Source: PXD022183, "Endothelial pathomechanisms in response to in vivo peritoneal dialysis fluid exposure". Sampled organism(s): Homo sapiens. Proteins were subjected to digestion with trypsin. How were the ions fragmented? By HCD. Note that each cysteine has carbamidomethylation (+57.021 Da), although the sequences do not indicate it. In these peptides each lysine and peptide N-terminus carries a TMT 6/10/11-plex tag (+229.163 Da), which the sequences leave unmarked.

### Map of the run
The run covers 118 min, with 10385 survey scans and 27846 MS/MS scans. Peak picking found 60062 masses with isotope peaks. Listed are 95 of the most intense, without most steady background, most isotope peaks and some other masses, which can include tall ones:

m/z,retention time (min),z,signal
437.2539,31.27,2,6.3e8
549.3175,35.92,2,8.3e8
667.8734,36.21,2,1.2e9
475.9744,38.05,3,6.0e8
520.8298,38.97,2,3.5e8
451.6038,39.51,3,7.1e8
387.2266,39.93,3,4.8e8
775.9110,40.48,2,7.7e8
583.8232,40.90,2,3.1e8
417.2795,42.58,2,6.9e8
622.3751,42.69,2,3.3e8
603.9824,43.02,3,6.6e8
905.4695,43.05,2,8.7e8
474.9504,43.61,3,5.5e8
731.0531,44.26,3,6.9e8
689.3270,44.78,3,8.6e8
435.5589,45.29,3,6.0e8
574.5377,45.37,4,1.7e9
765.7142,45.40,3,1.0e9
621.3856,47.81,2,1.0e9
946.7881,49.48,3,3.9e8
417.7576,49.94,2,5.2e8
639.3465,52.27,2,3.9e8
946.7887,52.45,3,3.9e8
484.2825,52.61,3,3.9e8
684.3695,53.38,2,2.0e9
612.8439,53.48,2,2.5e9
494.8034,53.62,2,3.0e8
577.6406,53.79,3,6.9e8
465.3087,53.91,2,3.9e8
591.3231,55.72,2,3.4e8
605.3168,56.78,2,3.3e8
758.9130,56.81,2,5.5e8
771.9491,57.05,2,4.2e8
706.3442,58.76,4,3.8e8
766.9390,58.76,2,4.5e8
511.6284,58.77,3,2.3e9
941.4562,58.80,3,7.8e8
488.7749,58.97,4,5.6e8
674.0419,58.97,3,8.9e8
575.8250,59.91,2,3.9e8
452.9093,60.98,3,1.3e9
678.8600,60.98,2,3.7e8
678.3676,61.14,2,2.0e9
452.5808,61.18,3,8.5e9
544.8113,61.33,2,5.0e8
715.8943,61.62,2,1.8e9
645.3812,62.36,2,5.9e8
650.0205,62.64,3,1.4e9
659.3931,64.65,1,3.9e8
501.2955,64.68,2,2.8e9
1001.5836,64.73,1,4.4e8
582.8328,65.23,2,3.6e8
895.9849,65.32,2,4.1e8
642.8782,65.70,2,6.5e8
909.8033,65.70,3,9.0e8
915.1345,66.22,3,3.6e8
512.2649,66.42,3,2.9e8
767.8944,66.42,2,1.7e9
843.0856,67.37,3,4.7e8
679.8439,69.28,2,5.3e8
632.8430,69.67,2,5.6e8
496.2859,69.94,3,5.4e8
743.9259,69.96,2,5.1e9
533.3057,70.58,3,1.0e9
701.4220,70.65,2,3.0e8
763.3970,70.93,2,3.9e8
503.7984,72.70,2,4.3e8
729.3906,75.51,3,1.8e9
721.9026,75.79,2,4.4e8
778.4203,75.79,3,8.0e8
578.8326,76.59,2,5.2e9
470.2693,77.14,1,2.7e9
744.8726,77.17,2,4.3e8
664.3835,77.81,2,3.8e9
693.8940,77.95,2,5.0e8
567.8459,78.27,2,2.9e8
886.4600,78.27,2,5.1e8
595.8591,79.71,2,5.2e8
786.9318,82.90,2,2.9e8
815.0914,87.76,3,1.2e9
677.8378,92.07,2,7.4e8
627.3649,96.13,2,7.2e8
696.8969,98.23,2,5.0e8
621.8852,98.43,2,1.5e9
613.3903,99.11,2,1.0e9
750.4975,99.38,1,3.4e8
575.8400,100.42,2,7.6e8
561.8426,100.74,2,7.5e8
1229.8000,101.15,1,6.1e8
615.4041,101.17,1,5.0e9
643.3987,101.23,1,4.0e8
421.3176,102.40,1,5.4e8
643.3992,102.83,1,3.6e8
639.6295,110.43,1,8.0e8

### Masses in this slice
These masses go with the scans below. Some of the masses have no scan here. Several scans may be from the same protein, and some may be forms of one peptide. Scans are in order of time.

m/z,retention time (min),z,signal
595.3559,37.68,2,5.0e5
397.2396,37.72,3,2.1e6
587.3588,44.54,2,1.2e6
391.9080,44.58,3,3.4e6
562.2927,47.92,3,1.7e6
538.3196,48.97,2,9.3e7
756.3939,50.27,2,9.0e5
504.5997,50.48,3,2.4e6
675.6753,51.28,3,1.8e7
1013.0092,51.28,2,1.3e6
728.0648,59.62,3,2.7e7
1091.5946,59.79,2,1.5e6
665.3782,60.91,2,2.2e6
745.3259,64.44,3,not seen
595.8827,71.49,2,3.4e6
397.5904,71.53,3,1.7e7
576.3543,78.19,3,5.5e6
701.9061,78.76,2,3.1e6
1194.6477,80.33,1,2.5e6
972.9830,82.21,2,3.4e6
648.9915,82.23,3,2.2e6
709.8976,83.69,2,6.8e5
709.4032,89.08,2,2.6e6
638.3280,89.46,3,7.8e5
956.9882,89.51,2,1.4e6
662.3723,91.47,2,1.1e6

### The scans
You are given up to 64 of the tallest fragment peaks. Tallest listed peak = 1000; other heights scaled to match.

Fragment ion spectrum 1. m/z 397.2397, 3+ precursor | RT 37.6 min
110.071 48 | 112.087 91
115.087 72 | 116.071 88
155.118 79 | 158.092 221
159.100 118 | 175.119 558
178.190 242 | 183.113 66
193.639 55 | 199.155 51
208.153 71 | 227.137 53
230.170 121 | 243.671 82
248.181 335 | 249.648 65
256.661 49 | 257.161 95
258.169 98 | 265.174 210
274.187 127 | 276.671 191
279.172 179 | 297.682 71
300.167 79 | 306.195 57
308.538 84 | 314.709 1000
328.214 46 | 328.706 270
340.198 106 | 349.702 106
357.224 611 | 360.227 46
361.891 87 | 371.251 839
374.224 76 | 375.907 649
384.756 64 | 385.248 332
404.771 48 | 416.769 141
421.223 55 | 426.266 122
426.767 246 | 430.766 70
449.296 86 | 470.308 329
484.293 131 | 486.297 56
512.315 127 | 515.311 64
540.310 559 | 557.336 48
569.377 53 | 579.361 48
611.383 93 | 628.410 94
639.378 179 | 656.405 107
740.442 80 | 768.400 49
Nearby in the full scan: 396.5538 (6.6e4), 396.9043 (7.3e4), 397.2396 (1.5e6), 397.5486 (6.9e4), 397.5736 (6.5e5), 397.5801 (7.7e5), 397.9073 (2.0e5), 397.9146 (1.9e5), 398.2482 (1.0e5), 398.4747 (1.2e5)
Peak labels:
175.119	y(1) +R
274.187	y(2) +V
421.223	y(3) +M(+15.99)
193.639	b(1)^2+ +R
557.336	b(3) +GN
279.172	b(3)^2+
656.405	b(4) +V
328.706	b(4)^2+
385.248	b(5)^2+ +I
158.092	y(1)-NH3
257.161	y(2)-NH3
357.224	y(3)-CH4SO
470.308	y(4)-CH4SO
569.377	y(5)-CH4SO
740.442	y(7)-CH4SO
426.266	b(2)-NH3
540.310	b(3)-NH3
639.378	b(4)-NH3
628.410	a(4)
375.907	prec-CH4SO^3+
112.087	Imm-R-NH3
230.170	tag ion
Proposed peptide: RGNVIM(+15.99)VR - 0.99
Source protein: Ankyrin-1 (ANK1, P16157)

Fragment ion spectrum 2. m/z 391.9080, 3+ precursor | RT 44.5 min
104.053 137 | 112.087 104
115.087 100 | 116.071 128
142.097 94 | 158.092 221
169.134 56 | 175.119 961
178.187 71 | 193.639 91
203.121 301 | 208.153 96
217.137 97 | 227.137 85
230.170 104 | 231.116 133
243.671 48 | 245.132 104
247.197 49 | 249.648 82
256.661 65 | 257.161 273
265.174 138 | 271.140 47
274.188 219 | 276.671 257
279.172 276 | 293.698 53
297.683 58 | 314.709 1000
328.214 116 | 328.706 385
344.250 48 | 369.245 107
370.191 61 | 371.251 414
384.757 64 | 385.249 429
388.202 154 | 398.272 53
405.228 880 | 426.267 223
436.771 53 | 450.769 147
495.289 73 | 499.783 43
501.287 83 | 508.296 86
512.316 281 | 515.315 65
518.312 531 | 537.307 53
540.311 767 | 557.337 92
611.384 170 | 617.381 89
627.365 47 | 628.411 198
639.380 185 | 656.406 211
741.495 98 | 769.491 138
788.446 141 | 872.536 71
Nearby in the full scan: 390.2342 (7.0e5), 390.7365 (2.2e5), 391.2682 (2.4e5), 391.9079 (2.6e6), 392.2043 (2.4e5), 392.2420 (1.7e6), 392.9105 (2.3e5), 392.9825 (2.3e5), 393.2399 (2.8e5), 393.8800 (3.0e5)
Relative to scan 1, the neutral mass is about 16.00 Da lighter. The peaks in common include that scan's b(1)^2+, b(3), b(3)^2+, b(4), b(4)^2+, b(5)^2+, y(1) and y(2). Shifted by that mass: scan 1's y(3) to 405.228.
Peak labels:
175.119	y(1) +R
274.188	y(2) +V
405.228	y(3) +M
518.312	y(4) +I
617.381	y(5) +V
788.446	y(7) +GN
193.639	b(1)^2+ +R
557.337	b(3) +GN
279.172	b(3)^2+
656.406	b(4) +V
328.706	b(4)^2+
769.491	b(5) +I
385.249	b(5)^2+
450.769	b(6)^2+ +M
158.092	y(1)-NH3
257.161	y(2)-NH3
388.202	y(3)-NH3
501.287	y(4)-NH3
426.267	b(2)-NH3
540.311	b(3)-NH3
639.380	b(4)-NH3
628.411	a(4)
741.495	a(5)
203.121	internal-MV-CO
217.137	internal-IM-CO
231.116	internal-MV
245.132	internal-IM
271.140	internal-GNV
104.053	Imm-M
112.087	Imm-R-NH3
230.170	tag ion
Proposed peptide: RGNVIMVR - 0.99
Source protein: Ankyrin-1 (ANK1, P16157)

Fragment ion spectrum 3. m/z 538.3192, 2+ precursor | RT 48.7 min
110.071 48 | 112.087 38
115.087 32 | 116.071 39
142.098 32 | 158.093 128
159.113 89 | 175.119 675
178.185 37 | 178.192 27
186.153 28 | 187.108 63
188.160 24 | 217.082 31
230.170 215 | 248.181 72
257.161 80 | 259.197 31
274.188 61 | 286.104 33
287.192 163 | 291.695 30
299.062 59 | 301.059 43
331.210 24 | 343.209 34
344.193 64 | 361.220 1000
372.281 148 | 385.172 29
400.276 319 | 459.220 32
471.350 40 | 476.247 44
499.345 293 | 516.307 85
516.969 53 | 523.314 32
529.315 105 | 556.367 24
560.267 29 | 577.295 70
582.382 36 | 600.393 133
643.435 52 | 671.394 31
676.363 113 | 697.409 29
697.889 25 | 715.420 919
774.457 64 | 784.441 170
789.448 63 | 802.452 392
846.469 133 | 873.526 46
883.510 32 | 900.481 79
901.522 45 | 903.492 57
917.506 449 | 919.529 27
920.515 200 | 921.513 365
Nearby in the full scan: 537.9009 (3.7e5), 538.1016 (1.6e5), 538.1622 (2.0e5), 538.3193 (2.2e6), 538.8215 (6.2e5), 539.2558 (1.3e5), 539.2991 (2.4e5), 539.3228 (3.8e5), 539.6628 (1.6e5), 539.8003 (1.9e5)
Peak labels:
175.119	y(1) +R
274.188	y(2) +V
361.220	y(3) +S
476.247	y(4) +D
577.295	y(5) +T
676.363	y(6) +V
789.448	y(7) +I
287.192	b(1) +G
400.276	b(2) +I
499.345	b(3) +V
600.393	b(4) +T
715.420	b(5) +D
802.452	b(6) +S
901.522	b(7) +V
158.093	y(1)-NH3
257.161	y(2)-NH3
343.209	y(3)-H2O
344.193	y(3)-NH3
459.220	y(4)-NH3
560.267	y(5)-NH3
582.382	b(4)-H2O
697.409	b(5)-H2O
784.441	b(6)-H2O
883.510	b(7)-H2O
259.197	a(1)
372.281	a(2)
471.350	a(3)
774.457	a(6)
873.526	a(7)
529.315	prec-H2O^2+
159.113	internal-SV-CO
187.108	internal-SV
217.082	internal-TD
112.087	Imm-R-NH3
230.170	tag ion
Proposed peptide: GIVTDSVR - 0.99
Source protein: Nidogen-1 (NID1, P14543)

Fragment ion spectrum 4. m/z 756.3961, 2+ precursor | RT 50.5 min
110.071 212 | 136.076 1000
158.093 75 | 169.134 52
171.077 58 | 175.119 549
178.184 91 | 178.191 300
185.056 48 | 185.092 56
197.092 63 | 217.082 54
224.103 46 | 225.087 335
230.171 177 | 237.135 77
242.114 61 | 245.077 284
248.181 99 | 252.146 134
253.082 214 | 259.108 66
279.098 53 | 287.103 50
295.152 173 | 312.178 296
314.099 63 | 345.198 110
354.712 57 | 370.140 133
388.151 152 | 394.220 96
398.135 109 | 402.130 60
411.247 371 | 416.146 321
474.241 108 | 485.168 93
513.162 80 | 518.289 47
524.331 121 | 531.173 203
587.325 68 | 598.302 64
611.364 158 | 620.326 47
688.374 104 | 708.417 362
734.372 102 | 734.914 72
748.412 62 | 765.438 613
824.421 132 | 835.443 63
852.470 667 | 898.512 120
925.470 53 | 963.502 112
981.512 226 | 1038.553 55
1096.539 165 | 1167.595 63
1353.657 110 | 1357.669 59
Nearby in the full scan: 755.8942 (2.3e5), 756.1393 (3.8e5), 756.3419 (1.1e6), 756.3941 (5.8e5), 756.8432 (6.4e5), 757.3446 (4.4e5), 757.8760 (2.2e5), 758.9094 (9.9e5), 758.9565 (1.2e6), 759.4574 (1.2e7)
Peak labels:
175.119	y(1) +R
824.421	y(7)
925.470	y(8) +T
1038.553	y(9) +L
1167.595	y(10) +E
345.198	b(1) +D
474.241	b(2) +E
587.325	b(3) +L
688.374	b(4) +T
898.512	b(6) +PL
518.289	b(7)^2+ +H
598.302	b(8)^2+ +C
158.093	y(1)-NH3
110.071	Imm-H
230.171	tag ion
Proposed peptide: DELTPLHCAAR - 0.99
Source protein: Ankyrin-1 (ANK1, P16157)

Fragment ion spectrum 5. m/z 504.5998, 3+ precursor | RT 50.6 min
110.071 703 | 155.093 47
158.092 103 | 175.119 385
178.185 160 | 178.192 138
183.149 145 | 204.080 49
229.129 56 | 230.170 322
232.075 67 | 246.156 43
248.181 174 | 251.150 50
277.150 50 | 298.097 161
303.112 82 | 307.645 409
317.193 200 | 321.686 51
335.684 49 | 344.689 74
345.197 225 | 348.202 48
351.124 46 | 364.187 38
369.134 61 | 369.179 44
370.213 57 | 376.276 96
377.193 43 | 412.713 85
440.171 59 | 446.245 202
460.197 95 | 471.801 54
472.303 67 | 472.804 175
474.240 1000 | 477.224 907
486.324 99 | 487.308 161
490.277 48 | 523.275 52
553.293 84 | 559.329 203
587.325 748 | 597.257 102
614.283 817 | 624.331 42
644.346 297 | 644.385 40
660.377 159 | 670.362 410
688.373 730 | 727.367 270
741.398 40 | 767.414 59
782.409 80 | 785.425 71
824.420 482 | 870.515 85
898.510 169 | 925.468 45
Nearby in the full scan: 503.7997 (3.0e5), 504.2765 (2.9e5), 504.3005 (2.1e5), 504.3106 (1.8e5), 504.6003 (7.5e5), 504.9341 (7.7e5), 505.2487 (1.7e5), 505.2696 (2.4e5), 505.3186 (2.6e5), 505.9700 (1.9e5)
Same neutral mass as scan 4, at another charge and at about the same time. Shared peaks include scan 4's b(1), b(2), b(3), b(4), b(6), y(1), y(7) and y(8).
Peak labels:
175.119	y(1) +R
246.156	y(2) +A
317.193	y(3) +A
477.224	y(4) +C
614.283	y(5) +H
307.645	y(5)^2+
727.367	y(6) +L
364.187	y(6)^2+
824.420	y(7) +P
412.713	y(7)^2+
925.468	y(8) +T
345.197	b(1) +D
474.240	b(2) +E
587.325	b(3) +L
688.373	b(4) +T
785.425	b(5) +P
898.510	b(6) +L
158.092	y(1)-NH3
229.129	y(2)-NH3
460.197	y(4)-NH3
597.257	y(5)-NH3
670.362	b(4)-H2O
767.414	b(5)-H2O
446.245	a(2)
559.329	a(3)
660.377	a(4)
870.515	a(6)
204.080	internal-CA-CO
232.075	internal-CA
251.150	internal-LH
298.097	internal-HC
303.112	internal-CAA
348.202	internal-PLH
369.134	internal-HCA
440.171	internal-HCAA
110.071	Imm-H
230.170	tag ion
Proposed peptide: DELTPLHCAAR - 0.99
Source protein: Ankyrin-1 (ANK1, P16157)

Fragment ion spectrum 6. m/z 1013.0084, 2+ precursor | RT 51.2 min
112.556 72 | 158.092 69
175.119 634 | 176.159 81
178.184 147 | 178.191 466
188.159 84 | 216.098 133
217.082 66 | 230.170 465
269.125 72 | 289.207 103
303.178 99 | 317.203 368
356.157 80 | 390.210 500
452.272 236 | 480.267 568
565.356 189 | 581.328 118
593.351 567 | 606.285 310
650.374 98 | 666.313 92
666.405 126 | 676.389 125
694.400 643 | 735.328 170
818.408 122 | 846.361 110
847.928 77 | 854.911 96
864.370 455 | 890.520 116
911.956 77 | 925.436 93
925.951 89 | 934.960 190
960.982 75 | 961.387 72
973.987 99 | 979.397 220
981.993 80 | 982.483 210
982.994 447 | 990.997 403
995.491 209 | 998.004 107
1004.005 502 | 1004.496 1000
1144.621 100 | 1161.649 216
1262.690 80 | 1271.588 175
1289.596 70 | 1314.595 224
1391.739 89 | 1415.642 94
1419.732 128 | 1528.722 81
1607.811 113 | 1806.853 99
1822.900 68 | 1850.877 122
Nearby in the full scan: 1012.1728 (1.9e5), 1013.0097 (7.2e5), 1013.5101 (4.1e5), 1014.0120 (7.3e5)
Peak labels:
175.119	y(1) +R
303.178	y(2) +Q
390.210	y(3) +S
606.285	y(5) +SE
735.328	y(6) +E
864.370	y(7) +E
979.397	y(8) +D
666.313	y(11)^2+ +PVR
854.911	y(14)^2+ +YLT
317.203	b(1) +S
480.267	b(2) +Y
593.351	b(3) +L
694.400	b(4) +T
890.520	b(6) +PV
1161.649	b(8) +RD
581.328	b(8)^2+
1419.732	b(10) +EE
818.408	b(12)^2+ +SE
925.951	b(14)^2+ +SQ
158.092	y(1)-NH3
846.361	y(7)-H2O
961.387	y(8)-H2O
1314.595	y(11)-NH3
1415.642	y(12)-NH3
1528.722	y(13)-NH3
676.389	b(4)-H2O
1144.621	b(8)-NH3
289.207	a(1)
452.272	a(2)
565.356	a(3)
666.405	a(4)
1391.739	a(10)
1004.005	prec-H2O^2+
1004.496	prec-NH3^2+
216.098	internal-SQ
217.082	internal-ES
230.170	tag ion
Proposed peptide: SYLTPVRDEESESQR - 0.99
Source protein: Protein phosphatase 1 regulatory subunit 12A (PPP1R12A, O14974)

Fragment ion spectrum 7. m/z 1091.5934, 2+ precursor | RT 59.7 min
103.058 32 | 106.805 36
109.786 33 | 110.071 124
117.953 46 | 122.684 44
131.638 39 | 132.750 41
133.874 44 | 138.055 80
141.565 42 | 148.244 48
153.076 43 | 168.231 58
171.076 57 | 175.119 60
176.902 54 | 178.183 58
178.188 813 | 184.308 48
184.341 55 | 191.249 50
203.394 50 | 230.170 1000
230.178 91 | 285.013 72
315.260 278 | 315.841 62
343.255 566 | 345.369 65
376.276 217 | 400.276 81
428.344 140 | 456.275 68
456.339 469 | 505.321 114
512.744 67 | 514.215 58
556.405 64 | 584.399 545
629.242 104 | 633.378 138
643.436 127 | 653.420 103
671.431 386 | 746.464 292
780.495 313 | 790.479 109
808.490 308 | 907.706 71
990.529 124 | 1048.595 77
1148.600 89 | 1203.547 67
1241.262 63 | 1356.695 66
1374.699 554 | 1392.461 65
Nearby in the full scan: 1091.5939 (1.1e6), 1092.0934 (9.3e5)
Peak labels:
376.276	y(1) +K
505.321	y(2) +E
633.378	y(3) +Q
746.464	y(4) +L
990.529	y(6) +ED
1148.600	y(8) +SA
1374.699	y(10) +PE
343.255	b(1) +L
456.339	b(2) +I
584.399	b(3) +Q
671.431	b(4) +S
808.490	b(5) +H
1356.695	y(10)-H2O
653.420	b(4)-H2O
790.479	b(5)-H2O
315.260	a(1)
428.344	a(2)
556.405	a(3)
643.436	a(4)
780.495	a(5)
514.215	internal-PESAE
629.242	internal-PESAED
110.071	Imm-H
230.170	tag ion
Proposed peptide: LIQSHPESAEDLQEK - 0.99
Source protein: Spectrin alpha chain, non-erythrocytic 1 (SPTAN1, Q13813)

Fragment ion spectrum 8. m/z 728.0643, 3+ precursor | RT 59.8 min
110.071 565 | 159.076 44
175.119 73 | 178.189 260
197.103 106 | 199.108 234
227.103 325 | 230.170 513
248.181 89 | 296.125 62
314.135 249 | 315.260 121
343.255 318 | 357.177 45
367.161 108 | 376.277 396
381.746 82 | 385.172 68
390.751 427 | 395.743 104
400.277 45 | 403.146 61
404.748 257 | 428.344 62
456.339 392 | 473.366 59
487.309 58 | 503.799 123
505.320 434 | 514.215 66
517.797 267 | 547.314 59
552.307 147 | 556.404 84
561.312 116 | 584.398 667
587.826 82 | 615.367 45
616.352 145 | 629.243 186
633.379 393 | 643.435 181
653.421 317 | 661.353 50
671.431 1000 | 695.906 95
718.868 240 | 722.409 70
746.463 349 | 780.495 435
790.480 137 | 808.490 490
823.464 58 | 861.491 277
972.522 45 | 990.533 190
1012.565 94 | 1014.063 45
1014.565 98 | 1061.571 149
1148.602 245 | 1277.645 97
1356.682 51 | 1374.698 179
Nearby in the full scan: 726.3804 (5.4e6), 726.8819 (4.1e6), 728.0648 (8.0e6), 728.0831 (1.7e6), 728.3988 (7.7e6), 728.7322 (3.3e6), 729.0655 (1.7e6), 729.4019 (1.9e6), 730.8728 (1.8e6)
Same neutral mass as scan 7, in a different charge state and at about the same time. Shared peaks include that scan's b(5), y(1), y(2), y(3), y(4), y(6), y(8) and y(10).
Peak labels:
376.277	y(1) +K
505.320	y(2) +E
633.379	y(3) +Q
746.463	y(4) +L
861.491	y(5) +D
990.533	y(6) +E
1061.571	y(7) +A
1148.602	y(8) +S
1277.645	y(9) +E
1374.698	y(10) +P
343.255	b(1) +L
456.339	b(2) +I
584.398	b(3) +Q
671.431	b(4) +S
808.490	b(5) +H
404.748	b(5)^2+
517.797	b(7)^2+ +PE
561.312	b(8)^2+ +S
661.353	b(10)^2+ +AE
718.868	b(11)^2+ +D
487.309	y(2)-H2O
615.367	y(3)-H2O
616.352	y(3)-NH3
972.522	y(6)-H2O
1356.682	y(10)-H2O
653.421	b(4)-H2O
790.480	b(5)-H2O
395.743	b(5)-H2O^2+
552.307	b(8)-H2O^2+
587.826	b(9)-H2O^2+
315.260	a(1)
428.344	a(2)
556.404	a(3)
643.435	a(4)
780.495	a(5)
159.076	internal-SA
199.108	internal-PE-CO
227.103	internal-PE
296.125	internal-PES-H2O
314.135	internal-PES
357.177	internal-DLQ
385.172	internal-PESA
403.146	internal-SAED
514.215	internal-PESAE
629.243	internal-PESAED
110.071	Imm-H
230.170	tag ion
Proposed peptide: LIQSHPESAEDLQEK - 0.99
Source protein: Spectrin alpha chain, non-erythrocytic 1 (SPTAN1, Q13813)

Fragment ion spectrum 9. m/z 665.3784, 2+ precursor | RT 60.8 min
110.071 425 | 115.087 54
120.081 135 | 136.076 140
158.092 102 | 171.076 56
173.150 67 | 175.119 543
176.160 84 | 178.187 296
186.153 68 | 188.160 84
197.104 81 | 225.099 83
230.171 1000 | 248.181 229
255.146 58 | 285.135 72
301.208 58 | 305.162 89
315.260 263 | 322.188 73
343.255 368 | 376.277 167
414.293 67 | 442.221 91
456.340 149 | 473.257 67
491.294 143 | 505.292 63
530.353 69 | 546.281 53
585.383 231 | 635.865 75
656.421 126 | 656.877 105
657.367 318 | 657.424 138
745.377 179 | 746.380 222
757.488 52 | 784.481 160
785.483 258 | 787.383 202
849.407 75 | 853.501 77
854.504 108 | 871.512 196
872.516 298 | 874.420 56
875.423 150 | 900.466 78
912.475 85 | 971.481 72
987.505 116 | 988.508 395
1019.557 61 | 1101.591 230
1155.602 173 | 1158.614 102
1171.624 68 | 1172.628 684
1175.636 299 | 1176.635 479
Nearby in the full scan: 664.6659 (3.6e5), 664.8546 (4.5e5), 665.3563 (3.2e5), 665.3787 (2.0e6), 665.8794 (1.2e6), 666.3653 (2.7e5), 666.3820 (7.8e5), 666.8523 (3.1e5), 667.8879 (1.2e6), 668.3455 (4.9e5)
Peak labels:
175.119	y(1) +R
322.188	y(2) +F
546.281	y(4) +SH
745.377	y(6) +AQ
874.420	y(7) +E
987.505	y(8) +L
343.255	b(1) +L
456.340	b(2) +L
585.383	b(3) +E
656.421	b(4) +A
784.481	b(5) +Q
871.512	b(6) +S
158.092	y(1)-NH3
305.162	y(2)-NH3
442.221	y(3)-NH3
853.501	b(6)-H2O
315.260	a(1)
110.071	Imm-H
120.081	Imm-F
230.171	tag ion
Proposed peptide: LLEAQSHFR - 0.99
Source protein: Spectrin alpha chain, non-erythrocytic 1 (SPTAN1, Q13813)

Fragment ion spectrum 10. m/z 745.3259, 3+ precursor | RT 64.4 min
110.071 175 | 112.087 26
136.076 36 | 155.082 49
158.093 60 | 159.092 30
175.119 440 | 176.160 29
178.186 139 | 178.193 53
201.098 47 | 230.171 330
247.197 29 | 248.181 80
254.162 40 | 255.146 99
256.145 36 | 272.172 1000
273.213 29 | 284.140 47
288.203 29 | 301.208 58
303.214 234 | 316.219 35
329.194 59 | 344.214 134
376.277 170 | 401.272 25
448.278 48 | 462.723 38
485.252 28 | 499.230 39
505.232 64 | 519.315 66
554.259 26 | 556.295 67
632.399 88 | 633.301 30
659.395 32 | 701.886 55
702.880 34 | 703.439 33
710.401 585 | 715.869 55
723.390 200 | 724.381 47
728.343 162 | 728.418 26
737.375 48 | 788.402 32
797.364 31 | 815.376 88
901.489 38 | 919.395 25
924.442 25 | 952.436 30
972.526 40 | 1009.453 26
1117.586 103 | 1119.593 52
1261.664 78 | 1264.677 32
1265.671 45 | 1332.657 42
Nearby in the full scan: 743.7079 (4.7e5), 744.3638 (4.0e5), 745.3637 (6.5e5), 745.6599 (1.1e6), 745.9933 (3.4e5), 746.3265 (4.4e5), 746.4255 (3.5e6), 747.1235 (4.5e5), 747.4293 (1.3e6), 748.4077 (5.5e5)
Peak labels:
175.119	y(1) +R
272.172	y(2) +P
344.214	b(1) +N
556.295	b(3) +PD
728.343	b(5) +GD
815.376	b(6) +S
952.436	b(7) +H
1009.453	b(8) +G
505.232	b(8)^2+
158.093	y(1)-NH3
254.162	y(2)-H2O
255.146	y(2)-NH3
797.364	b(6)-H2O
316.219	a(1)
924.442	a(7)
155.082	internal-GP
256.145	internal-PW-CO
284.140	internal-PW
110.071	Imm-H
112.087	Imm-R-NH3
136.076	Imm-Y
159.092	Imm-W
230.171	tag ion
Proposed peptide: NPDGDSHGPWCYTMDPR - 0.99
Source protein: Hepatocyte growth factor-like protein (MST1, P26927)

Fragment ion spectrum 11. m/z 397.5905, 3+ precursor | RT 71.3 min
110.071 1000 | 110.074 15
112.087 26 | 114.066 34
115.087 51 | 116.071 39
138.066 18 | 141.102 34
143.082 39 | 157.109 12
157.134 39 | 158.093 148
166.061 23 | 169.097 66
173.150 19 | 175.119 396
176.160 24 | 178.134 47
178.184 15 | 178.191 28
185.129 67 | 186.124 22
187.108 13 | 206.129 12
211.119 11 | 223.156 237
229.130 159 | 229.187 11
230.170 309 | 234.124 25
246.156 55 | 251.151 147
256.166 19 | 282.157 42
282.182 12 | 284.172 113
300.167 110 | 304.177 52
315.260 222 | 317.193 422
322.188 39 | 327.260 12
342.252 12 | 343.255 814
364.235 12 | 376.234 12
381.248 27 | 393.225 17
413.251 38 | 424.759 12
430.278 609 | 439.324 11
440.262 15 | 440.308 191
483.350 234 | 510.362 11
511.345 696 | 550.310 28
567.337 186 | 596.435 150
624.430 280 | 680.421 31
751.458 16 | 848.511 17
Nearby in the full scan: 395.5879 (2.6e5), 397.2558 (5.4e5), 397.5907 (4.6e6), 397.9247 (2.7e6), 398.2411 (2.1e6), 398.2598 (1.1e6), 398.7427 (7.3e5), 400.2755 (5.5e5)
Peak labels:
175.119	y(1) +R
246.156	y(2) +A
317.193	y(3) +A
430.278	y(4) +I
567.337	y(5) +H
284.172	y(5)^2+
680.421	y(6) +L
751.458	y(7) +A
376.234	y(7)^2+
848.511	y(8) +P
424.759	y(8)^2+
343.255	b(1) +L
440.308	b(2) +P
511.345	b(3) +A
624.430	b(4) +L
381.248	b(5)^2+ +H
157.109	y(1)-H2O
158.093	y(1)-NH3
229.130	y(2)-NH3
300.167	y(3)-NH3
413.251	y(4)-NH3
550.310	y(5)-NH3
315.260	a(1)
483.350	a(3)
596.435	a(4)
115.087	internal-AA-CO
141.102	internal-PA-CO
143.082	internal-AA
157.134	internal-AL-CO
169.097	internal-PA
185.129	internal-AL
223.156	internal-LH-CO
251.151	internal-LH
256.166	internal-IAA
282.182	internal-PAL
322.188	internal-ALH
364.235	internal-LHI
393.225	internal-HIAA
110.071	Imm-H
112.087	Imm-R-NH3
230.170	tag ion
Proposed peptide: LPALHIAAR - 0.99
Source protein: Ankyrin-1 (ANK1, P16157) (or a close relative)

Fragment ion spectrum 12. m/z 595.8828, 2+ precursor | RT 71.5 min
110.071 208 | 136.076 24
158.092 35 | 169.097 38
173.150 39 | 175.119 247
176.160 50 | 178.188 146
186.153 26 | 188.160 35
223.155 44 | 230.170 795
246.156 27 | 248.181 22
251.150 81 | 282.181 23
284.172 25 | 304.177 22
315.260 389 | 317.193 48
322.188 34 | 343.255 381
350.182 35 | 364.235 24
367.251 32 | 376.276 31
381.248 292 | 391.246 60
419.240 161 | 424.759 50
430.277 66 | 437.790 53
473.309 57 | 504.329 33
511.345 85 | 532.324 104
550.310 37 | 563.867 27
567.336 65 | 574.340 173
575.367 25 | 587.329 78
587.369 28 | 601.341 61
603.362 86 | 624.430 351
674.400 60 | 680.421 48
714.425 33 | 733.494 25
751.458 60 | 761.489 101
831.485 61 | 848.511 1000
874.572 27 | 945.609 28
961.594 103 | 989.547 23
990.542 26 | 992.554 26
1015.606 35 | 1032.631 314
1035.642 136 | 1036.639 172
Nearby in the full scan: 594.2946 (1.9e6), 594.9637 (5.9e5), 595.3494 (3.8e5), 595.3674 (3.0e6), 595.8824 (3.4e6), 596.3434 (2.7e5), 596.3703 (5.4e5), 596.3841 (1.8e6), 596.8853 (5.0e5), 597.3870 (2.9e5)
The same neutral mass as scan 11, in a different charge state and at about the same time. The peaks in common include that scan's y(3), y(4), y(5), y(5)^2+, y(6), y(7), y(8) and y(8)^2+.
Peak labels:
175.119	y(1) +R
246.156	y(2) +A
317.193	y(3) +A
430.277	y(4) +I
567.336	y(5) +H
284.172	y(5)^2+
680.421	y(6) +L
751.458	y(7) +A
848.511	y(8) +P
424.759	y(8)^2+
343.255	b(1) +L
511.345	b(3) +PA
624.430	b(4) +L
761.489	b(5) +H
381.248	b(5)^2+
874.572	b(6) +I
437.790	b(6)^2+
945.609	b(7) +A
473.309	b(7)^2+
158.092	y(1)-NH3
550.310	y(5)-NH3
831.485	y(8)-NH3
315.260	a(1)
733.494	a(5)
587.369	prec-NH3^2+
169.097	internal-PA
223.155	internal-LH-CO
251.150	internal-LH
282.181	internal-PAL
322.188	internal-ALH
364.235	internal-LHI
419.240	internal-PALH
532.324	internal-PALHI
603.362	internal-PALHIA
110.071	Imm-H
230.170	tag ion
Proposed peptide: LPALHIAAR - 0.99
Source protein: Ankyrin-1 (ANK1, P16157) (or a close relative)

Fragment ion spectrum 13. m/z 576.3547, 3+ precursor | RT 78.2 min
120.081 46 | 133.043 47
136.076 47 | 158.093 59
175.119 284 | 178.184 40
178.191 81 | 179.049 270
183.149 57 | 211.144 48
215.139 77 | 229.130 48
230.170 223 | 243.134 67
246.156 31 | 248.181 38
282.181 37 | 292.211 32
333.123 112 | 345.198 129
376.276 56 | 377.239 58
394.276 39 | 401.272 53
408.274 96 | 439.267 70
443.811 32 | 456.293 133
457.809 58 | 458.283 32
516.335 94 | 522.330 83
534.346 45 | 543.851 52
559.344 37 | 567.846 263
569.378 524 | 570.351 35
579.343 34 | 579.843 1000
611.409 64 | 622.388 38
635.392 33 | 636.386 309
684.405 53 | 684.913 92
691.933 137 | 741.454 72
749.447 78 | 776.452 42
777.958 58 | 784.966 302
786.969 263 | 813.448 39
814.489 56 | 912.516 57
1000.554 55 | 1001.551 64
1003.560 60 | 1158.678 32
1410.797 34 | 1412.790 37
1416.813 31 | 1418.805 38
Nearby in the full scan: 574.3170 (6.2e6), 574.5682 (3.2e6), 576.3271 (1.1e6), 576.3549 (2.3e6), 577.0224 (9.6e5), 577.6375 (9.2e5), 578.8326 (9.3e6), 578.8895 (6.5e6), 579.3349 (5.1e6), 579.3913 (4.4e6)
Peak labels:
175.119	y(1) +R
246.156	y(2) +A
456.293	y(4) +PL
569.378	y(5) +I
684.405	y(6) +D
813.448	y(7) +E
912.516	y(8) +V
635.392	y(9)^2+ +K
691.933	y(10)^2+ +L
345.198	b(1) +D
458.283	b(2) +L
408.274	b(3)^2+ +K
457.809	b(4)^2+ +V
522.330	b(5)^2+ +E
1158.678	b(6) +D
579.843	b(6)^2+
636.386	b(7)^2+ +I
684.913	b(8)^2+ +P
741.454	b(9)^2+ +L
158.093	y(1)-NH3
229.130	y(2)-NH3
439.267	y(4)-NH3
570.351	prec-H2O^3+
183.149	internal-IP-CO
211.144	internal-IP
282.181	internal-PLA
230.170	tag ion
Proposed peptide: DLKVEDIPLAR - 0.99
Source protein: Apolipoprotein B-100 (APOB, P04114)

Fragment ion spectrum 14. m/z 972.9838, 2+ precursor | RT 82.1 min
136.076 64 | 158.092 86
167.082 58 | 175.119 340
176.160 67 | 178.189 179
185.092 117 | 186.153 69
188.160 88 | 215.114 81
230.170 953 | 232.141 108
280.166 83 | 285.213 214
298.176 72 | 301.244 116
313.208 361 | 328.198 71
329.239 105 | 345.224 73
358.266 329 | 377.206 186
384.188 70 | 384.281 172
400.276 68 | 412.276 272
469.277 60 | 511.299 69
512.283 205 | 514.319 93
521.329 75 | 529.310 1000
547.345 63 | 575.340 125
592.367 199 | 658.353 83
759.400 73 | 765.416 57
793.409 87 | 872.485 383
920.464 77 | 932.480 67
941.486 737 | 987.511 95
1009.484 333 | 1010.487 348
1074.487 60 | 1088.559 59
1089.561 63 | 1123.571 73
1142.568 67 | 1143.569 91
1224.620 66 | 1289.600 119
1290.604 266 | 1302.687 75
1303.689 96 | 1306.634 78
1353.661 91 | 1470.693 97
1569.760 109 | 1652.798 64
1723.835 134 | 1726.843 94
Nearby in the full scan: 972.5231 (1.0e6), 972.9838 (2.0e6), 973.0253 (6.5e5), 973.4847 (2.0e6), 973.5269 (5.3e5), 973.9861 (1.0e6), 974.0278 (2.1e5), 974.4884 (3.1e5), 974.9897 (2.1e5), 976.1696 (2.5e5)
Peak labels:
175.119	y(1) +R
232.141	y(2) +G
345.224	y(3) +I
529.310	y(5) +PS
658.353	y(6) +E
759.400	y(7) +T
872.485	y(8) +I
987.511	y(9) +D
1088.559	y(10) +T
1306.634	y(11) +W(+31.99)
377.206	b(1) +M(+15.99)
158.092	y(1)-NH3
215.114	y(2)-NH3
328.198	y(3)-NH3
511.299	y(5)-H2O
512.283	y(5)-NH3
1289.600	y(11)-NH3
412.276	b(2)-CH4SO
575.340	b(3)-CH4SO
793.409	b(4)-CH4SO
1009.484	b(6)-CH4SO
280.166	internal-PSI-H2O
298.176	internal-PSI
136.076	Imm-Y
230.170	tag ion
1010.487	b(6)-CH4SO iso1
1089.561	y(10) iso1
Proposed peptide: M(+15.99)VYW(+31.99)TDITEPSIGR - 0.90
Source protein: Nidogen-1 (NID1, P14543)

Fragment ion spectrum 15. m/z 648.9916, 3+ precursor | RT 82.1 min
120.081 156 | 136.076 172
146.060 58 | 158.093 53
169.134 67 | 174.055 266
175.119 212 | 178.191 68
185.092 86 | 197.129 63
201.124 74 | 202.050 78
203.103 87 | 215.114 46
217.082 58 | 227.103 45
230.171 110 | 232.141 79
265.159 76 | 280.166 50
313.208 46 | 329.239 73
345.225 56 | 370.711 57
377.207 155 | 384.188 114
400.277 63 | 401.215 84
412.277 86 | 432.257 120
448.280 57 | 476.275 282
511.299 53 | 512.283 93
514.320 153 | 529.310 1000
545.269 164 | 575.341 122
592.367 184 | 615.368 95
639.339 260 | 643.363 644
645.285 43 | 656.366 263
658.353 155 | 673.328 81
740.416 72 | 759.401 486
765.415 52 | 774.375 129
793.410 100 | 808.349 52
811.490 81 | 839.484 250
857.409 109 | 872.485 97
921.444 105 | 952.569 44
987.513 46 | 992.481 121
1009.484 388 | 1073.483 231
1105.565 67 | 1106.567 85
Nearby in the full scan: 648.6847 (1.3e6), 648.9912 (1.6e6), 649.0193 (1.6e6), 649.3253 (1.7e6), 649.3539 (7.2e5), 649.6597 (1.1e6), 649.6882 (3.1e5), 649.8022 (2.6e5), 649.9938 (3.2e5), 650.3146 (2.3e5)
Same neutral mass as scan 14, at another charge and at about the same time. Shared peaks include that scan's y(1), y(2), y(3), y(5), y(6), y(7), y(8) and y(9).
Peak labels:
175.119	y(1) +R
232.141	y(2) +G
345.225	y(3) +I
432.257	y(4) +S
529.310	y(5) +P
265.159	y(5)^2+
658.353	y(6) +E
759.401	y(7) +T
872.485	y(8) +I
987.513	y(9) +D
377.207	b(1) +M(+15.99)
476.275	b(2) +V
639.339	b(3) +Y
857.409	b(4) +W(+31.99)
1073.483	b(6) +TD
158.093	y(1)-NH3
215.114	y(2)-NH3
511.299	y(5)-H2O
512.283	y(5)-NH3
412.277	b(2)-CH4SO
575.341	b(3)-CH4SO
793.410	b(4)-CH4SO
1009.484	b(6)-CH4SO
448.280	a(2)
185.092	internal-PS
201.124	internal-SI
217.082	internal-TD
227.103	internal-EP
136.076	Imm-Y
230.171	tag ion
Proposed peptide: M(+15.99)VYW(+31.99)TDITEPSIGR - 0.90
Source protein: Nidogen-1 (NID1, P14543)

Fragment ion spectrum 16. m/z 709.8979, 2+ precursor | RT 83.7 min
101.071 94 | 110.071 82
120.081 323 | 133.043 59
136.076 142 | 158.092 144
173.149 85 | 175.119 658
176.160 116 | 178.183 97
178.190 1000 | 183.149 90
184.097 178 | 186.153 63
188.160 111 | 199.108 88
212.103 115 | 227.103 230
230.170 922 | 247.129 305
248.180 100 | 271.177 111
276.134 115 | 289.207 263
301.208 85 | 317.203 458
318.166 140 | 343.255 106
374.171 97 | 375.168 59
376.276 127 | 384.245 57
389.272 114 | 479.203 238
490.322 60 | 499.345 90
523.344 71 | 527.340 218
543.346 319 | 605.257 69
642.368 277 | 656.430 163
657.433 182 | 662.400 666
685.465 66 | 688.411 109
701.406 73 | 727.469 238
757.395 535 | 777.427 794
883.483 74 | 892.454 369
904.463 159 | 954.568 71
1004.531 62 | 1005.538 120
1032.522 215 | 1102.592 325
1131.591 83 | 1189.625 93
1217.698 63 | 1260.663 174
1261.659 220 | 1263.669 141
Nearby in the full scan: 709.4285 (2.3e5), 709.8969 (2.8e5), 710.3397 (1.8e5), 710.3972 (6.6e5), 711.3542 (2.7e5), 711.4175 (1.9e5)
Peak labels:
175.119	y(1) +R
662.400	y(5)
777.427	y(6) +D
892.454	y(7) +N(+0.98)
1005.538	y(8) +L
1102.592	y(9) +P
317.203	b(1) +S
527.340	b(3) +PL
642.368	b(4) +N(+0.98)
757.395	b(5) +D
904.463	b(6) +F
1032.522	b(7) +Q
1131.591	b(8) +V
158.092	y(1)-NH3
271.177	y(2)-NH3
289.207	a(1)
499.345	a(3)
1004.531	a(7)
276.134	internal-FQ
101.071	Imm-Q
120.081	Imm-F
230.170	tag ion
Proposed peptide: SPLN(+0.98)DFQVLR - 0.99
Source protein: Hepatocyte growth factor-like protein (MST1, P26927)

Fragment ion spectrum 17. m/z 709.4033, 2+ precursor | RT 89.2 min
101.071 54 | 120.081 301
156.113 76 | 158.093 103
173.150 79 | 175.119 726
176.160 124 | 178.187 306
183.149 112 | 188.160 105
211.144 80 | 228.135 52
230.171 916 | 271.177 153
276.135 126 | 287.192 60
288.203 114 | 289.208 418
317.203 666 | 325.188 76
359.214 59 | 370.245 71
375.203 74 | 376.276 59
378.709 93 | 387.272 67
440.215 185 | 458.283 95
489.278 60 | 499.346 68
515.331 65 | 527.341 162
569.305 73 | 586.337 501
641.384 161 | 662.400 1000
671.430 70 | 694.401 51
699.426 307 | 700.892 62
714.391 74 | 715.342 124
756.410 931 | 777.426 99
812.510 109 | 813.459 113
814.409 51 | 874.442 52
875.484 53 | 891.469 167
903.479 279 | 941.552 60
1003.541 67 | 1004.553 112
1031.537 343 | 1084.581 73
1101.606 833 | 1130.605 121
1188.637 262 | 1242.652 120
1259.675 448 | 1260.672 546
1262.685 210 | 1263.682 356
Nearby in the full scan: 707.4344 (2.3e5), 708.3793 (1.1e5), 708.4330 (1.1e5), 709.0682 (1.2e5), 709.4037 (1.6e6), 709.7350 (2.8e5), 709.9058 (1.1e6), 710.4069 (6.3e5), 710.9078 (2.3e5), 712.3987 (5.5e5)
Compared with scan 16, the neutral mass is about 0.99 Da lighter. Recurring here: that scan's b(1), b(3), y(1), y(5) and y(6). Moved by the same mass: that scan's b(4) to 641.384, b(5) to 756.410, b(6) to 903.479, b(7) to 1031.537, b(8) to 1130.605.
Peak labels:
175.119	y(1) +R
288.203	y(2) +L
387.272	y(3) +V
515.331	y(4) +Q
662.400	y(5) +F
777.426	y(6) +D
891.469	y(7) +N
1004.553	y(8) +L
1101.606	y(9) +P
317.203	b(1) +S
527.341	b(3) +PL
641.384	b(4) +N
756.410	b(5) +D
903.479	b(6) +F
1031.537	b(7) +Q
1130.605	b(8) +V
158.093	y(1)-NH3
271.177	y(2)-NH3
370.245	y(3)-NH3
874.442	y(7)-NH3
1084.581	y(9)-NH3
289.208	a(1)
499.346	a(3)
875.484	a(6)
1003.541	a(7)
700.892	prec-NH3^2+
183.149	internal-PL-CO
211.144	internal-PL
228.135	internal-LN
276.135	internal-FQ
325.188	internal-PLN
375.203	internal-FQV
440.215	internal-PLND
715.342	internal-PLNDFQ
101.071	Imm-Q
120.081	Imm-F
230.171	tag ion
Proposed peptide: SPLNDFQVLR - 0.99
Source protein: Hepatocyte growth factor-like protein (MST1, P26927)

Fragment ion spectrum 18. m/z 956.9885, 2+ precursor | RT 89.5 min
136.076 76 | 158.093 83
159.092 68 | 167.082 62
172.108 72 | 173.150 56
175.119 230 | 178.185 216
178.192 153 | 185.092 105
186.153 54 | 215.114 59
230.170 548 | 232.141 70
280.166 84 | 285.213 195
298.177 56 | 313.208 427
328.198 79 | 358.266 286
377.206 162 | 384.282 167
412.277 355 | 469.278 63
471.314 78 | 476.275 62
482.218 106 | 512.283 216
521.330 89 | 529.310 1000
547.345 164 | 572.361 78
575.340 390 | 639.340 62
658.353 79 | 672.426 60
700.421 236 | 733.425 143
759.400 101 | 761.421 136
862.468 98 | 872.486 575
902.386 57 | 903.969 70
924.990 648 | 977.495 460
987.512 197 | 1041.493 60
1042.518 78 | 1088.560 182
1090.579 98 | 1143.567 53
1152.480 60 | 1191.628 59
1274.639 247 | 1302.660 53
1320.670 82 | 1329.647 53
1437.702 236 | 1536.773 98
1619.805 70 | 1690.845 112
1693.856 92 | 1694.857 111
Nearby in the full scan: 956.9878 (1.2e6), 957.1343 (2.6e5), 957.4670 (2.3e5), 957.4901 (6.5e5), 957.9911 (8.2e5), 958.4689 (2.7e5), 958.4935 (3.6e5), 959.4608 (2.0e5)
Compared with scan 15, this peptide measures about 31.99 Da lighter. Shared peaks include that scan's b(3), y(1), y(2), y(5), y(6), y(7), y(8) and y(9). Moved by the same mass: scan 15's b(6) to 1041.493.
Peak labels:
175.119	y(1) +R
232.141	y(2) +G
529.310	y(5) +PSI
658.353	y(6) +E
759.400	y(7) +T
872.486	y(8) +I
987.512	y(9) +D
1088.560	y(10) +T
1274.639	y(11) +W
1437.702	y(12) +Y
1536.773	y(13) +V
377.206	b(1) +M(+15.99)
476.275	b(2) +V
639.340	b(3) +Y
1041.493	b(6) +WTD
158.093	y(1)-NH3
215.114	y(2)-NH3
328.198	y(3)-NH3
512.283	y(5)-NH3
412.277	b(2)-CH4SO
575.340	b(3)-CH4SO
761.421	b(4)-CH4SO
862.468	b(5)-CH4SO
977.495	b(6)-CH4SO
1090.579	b(7)-CH4SO
1191.628	b(8)-CH4SO
1320.670	b(9)-CH4SO
924.990	prec-CH4SO^2+
280.166	internal-PSI-H2O
298.177	internal-PSI
136.076	Imm-Y
159.092	Imm-W
230.170	tag ion
Proposed peptide: M(+15.99)VYWTDITEPSIGR - 0.99
Source protein: Nidogen-1 (NID1, P14543)

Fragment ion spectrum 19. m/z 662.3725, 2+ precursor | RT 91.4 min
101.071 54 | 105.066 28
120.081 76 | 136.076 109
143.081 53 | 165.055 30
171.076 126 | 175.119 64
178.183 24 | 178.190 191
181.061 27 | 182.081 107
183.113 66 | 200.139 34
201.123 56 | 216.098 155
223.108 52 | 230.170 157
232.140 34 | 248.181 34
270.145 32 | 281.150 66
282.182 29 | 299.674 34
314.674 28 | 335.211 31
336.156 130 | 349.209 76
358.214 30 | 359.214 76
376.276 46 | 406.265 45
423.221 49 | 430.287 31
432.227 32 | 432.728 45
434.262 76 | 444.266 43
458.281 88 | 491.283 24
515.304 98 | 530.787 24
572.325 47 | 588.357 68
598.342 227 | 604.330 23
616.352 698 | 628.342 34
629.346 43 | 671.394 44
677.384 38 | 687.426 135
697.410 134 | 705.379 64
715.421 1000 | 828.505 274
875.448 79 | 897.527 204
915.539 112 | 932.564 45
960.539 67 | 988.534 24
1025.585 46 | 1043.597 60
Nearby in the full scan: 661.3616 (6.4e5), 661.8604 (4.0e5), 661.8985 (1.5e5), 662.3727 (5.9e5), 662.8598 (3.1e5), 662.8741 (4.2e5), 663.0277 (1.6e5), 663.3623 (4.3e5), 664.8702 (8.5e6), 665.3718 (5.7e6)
Peak labels:
182.081	y(1) +Y
281.150	y(2) +V
359.214	b(1) +E
458.281	b(2) +V
515.304	b(3) +G
616.352	b(4) +T
715.421	b(5) +V
828.505	b(6) +L
915.539	b(7) +S
1043.597	b(8) +Q
598.342	b(4)-H2O
697.410	b(5)-H2O
897.527	b(7)-H2O
1025.585	b(8)-H2O
430.287	a(2)
588.357	a(4)
687.426	a(5)
183.113	internal-TV-H2O
201.123	internal-TV
216.098	internal-SQ
101.071	Imm-Q
136.076	Imm-Y
230.170	tag ion
Proposed peptide: EVGTVLSQVY - 0.99
Source protein: Apolipoprotein B-100 (APOB, P04114)

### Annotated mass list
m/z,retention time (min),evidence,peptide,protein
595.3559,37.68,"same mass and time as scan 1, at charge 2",RGNVIM(+15.99)VR,ANK1
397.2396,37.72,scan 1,RGNVIM(+15.99)VR,ANK1
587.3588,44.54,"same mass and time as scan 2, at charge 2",RGNVIMVR,ANK1
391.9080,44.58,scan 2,RGNVIMVR,ANK1
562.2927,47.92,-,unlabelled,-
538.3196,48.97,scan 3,GIVTDSVR,NID1
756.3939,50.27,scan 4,DELTPLHCAAR,ANK1
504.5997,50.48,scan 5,DELTPLHCAAR,ANK1
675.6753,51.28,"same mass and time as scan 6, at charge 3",SYLTPVRDEESESQR,PPP1R12A
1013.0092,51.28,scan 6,SYLTPVRDEESESQR,PPP1R12A
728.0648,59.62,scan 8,LIQSHPESAEDLQEK,SPTAN1
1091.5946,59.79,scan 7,LIQSHPESAEDLQEK,SPTAN1
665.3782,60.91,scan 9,LLEAQSHFR,SPTAN1
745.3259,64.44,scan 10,NPDGDSHGPWCYTMDPR,MST1
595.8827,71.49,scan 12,LPALHIAAR,ANK1 (or a close relative)
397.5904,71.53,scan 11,LPALHIAAR,ANK1 (or a close relative)
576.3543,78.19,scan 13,DLKVEDIPLAR,APOB
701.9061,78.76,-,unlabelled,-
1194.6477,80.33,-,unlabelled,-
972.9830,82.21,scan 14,M(+15.99)VYW(+31.99)TDITEPSIGR,NID1
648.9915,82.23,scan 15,M(+15.99)VYW(+31.99)TDITEPSIGR,NID1
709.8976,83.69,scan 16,SPLN(+0.98)DFQVLR,MST1
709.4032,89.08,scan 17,SPLNDFQVLR,MST1
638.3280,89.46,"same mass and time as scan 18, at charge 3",M(+15.99)VYWTDITEPSIGR,NID1
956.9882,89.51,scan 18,M(+15.99)VYWTDITEPSIGR,NID1
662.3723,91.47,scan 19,EVGTVLSQVY,APOB

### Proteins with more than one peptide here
- Scans 1, 2, 4, 5, 11 and 12: 3 peptides of Ankyrin-1 (ANK1, P16157). These scans cover residues 174-182, 249-256 and 271-281 of its 1881 residues. 1 of the peptides could also come from a close relative.
- Scans 3, 14, 15 and 18: 2 peptides of Nidogen-1 (NID1, P14543). These scans cover residues 991-1004 and 1068-1075 of its 1247 residues.
- Scans 7, 8 and 9: 2 peptides of Spectrin alpha chain, non-erythrocytic 1 (SPTAN1, Q13813). These scans cover residues 1299-1313 and 2079-2087 of its 2472 residues.
- Scans 10, 16 and 17: 2 peptides of Hepatocyte growth factor-like protein (MST1, P26927). These scans cover residues 21-30 and 421-437 of its 711 residues.
- Scans 13 and 19: 2 peptides of Apolipoprotein B-100 (APOB, P04114). These scans cover residues 2695-2705 and 4223-4232 of its 4563 residues.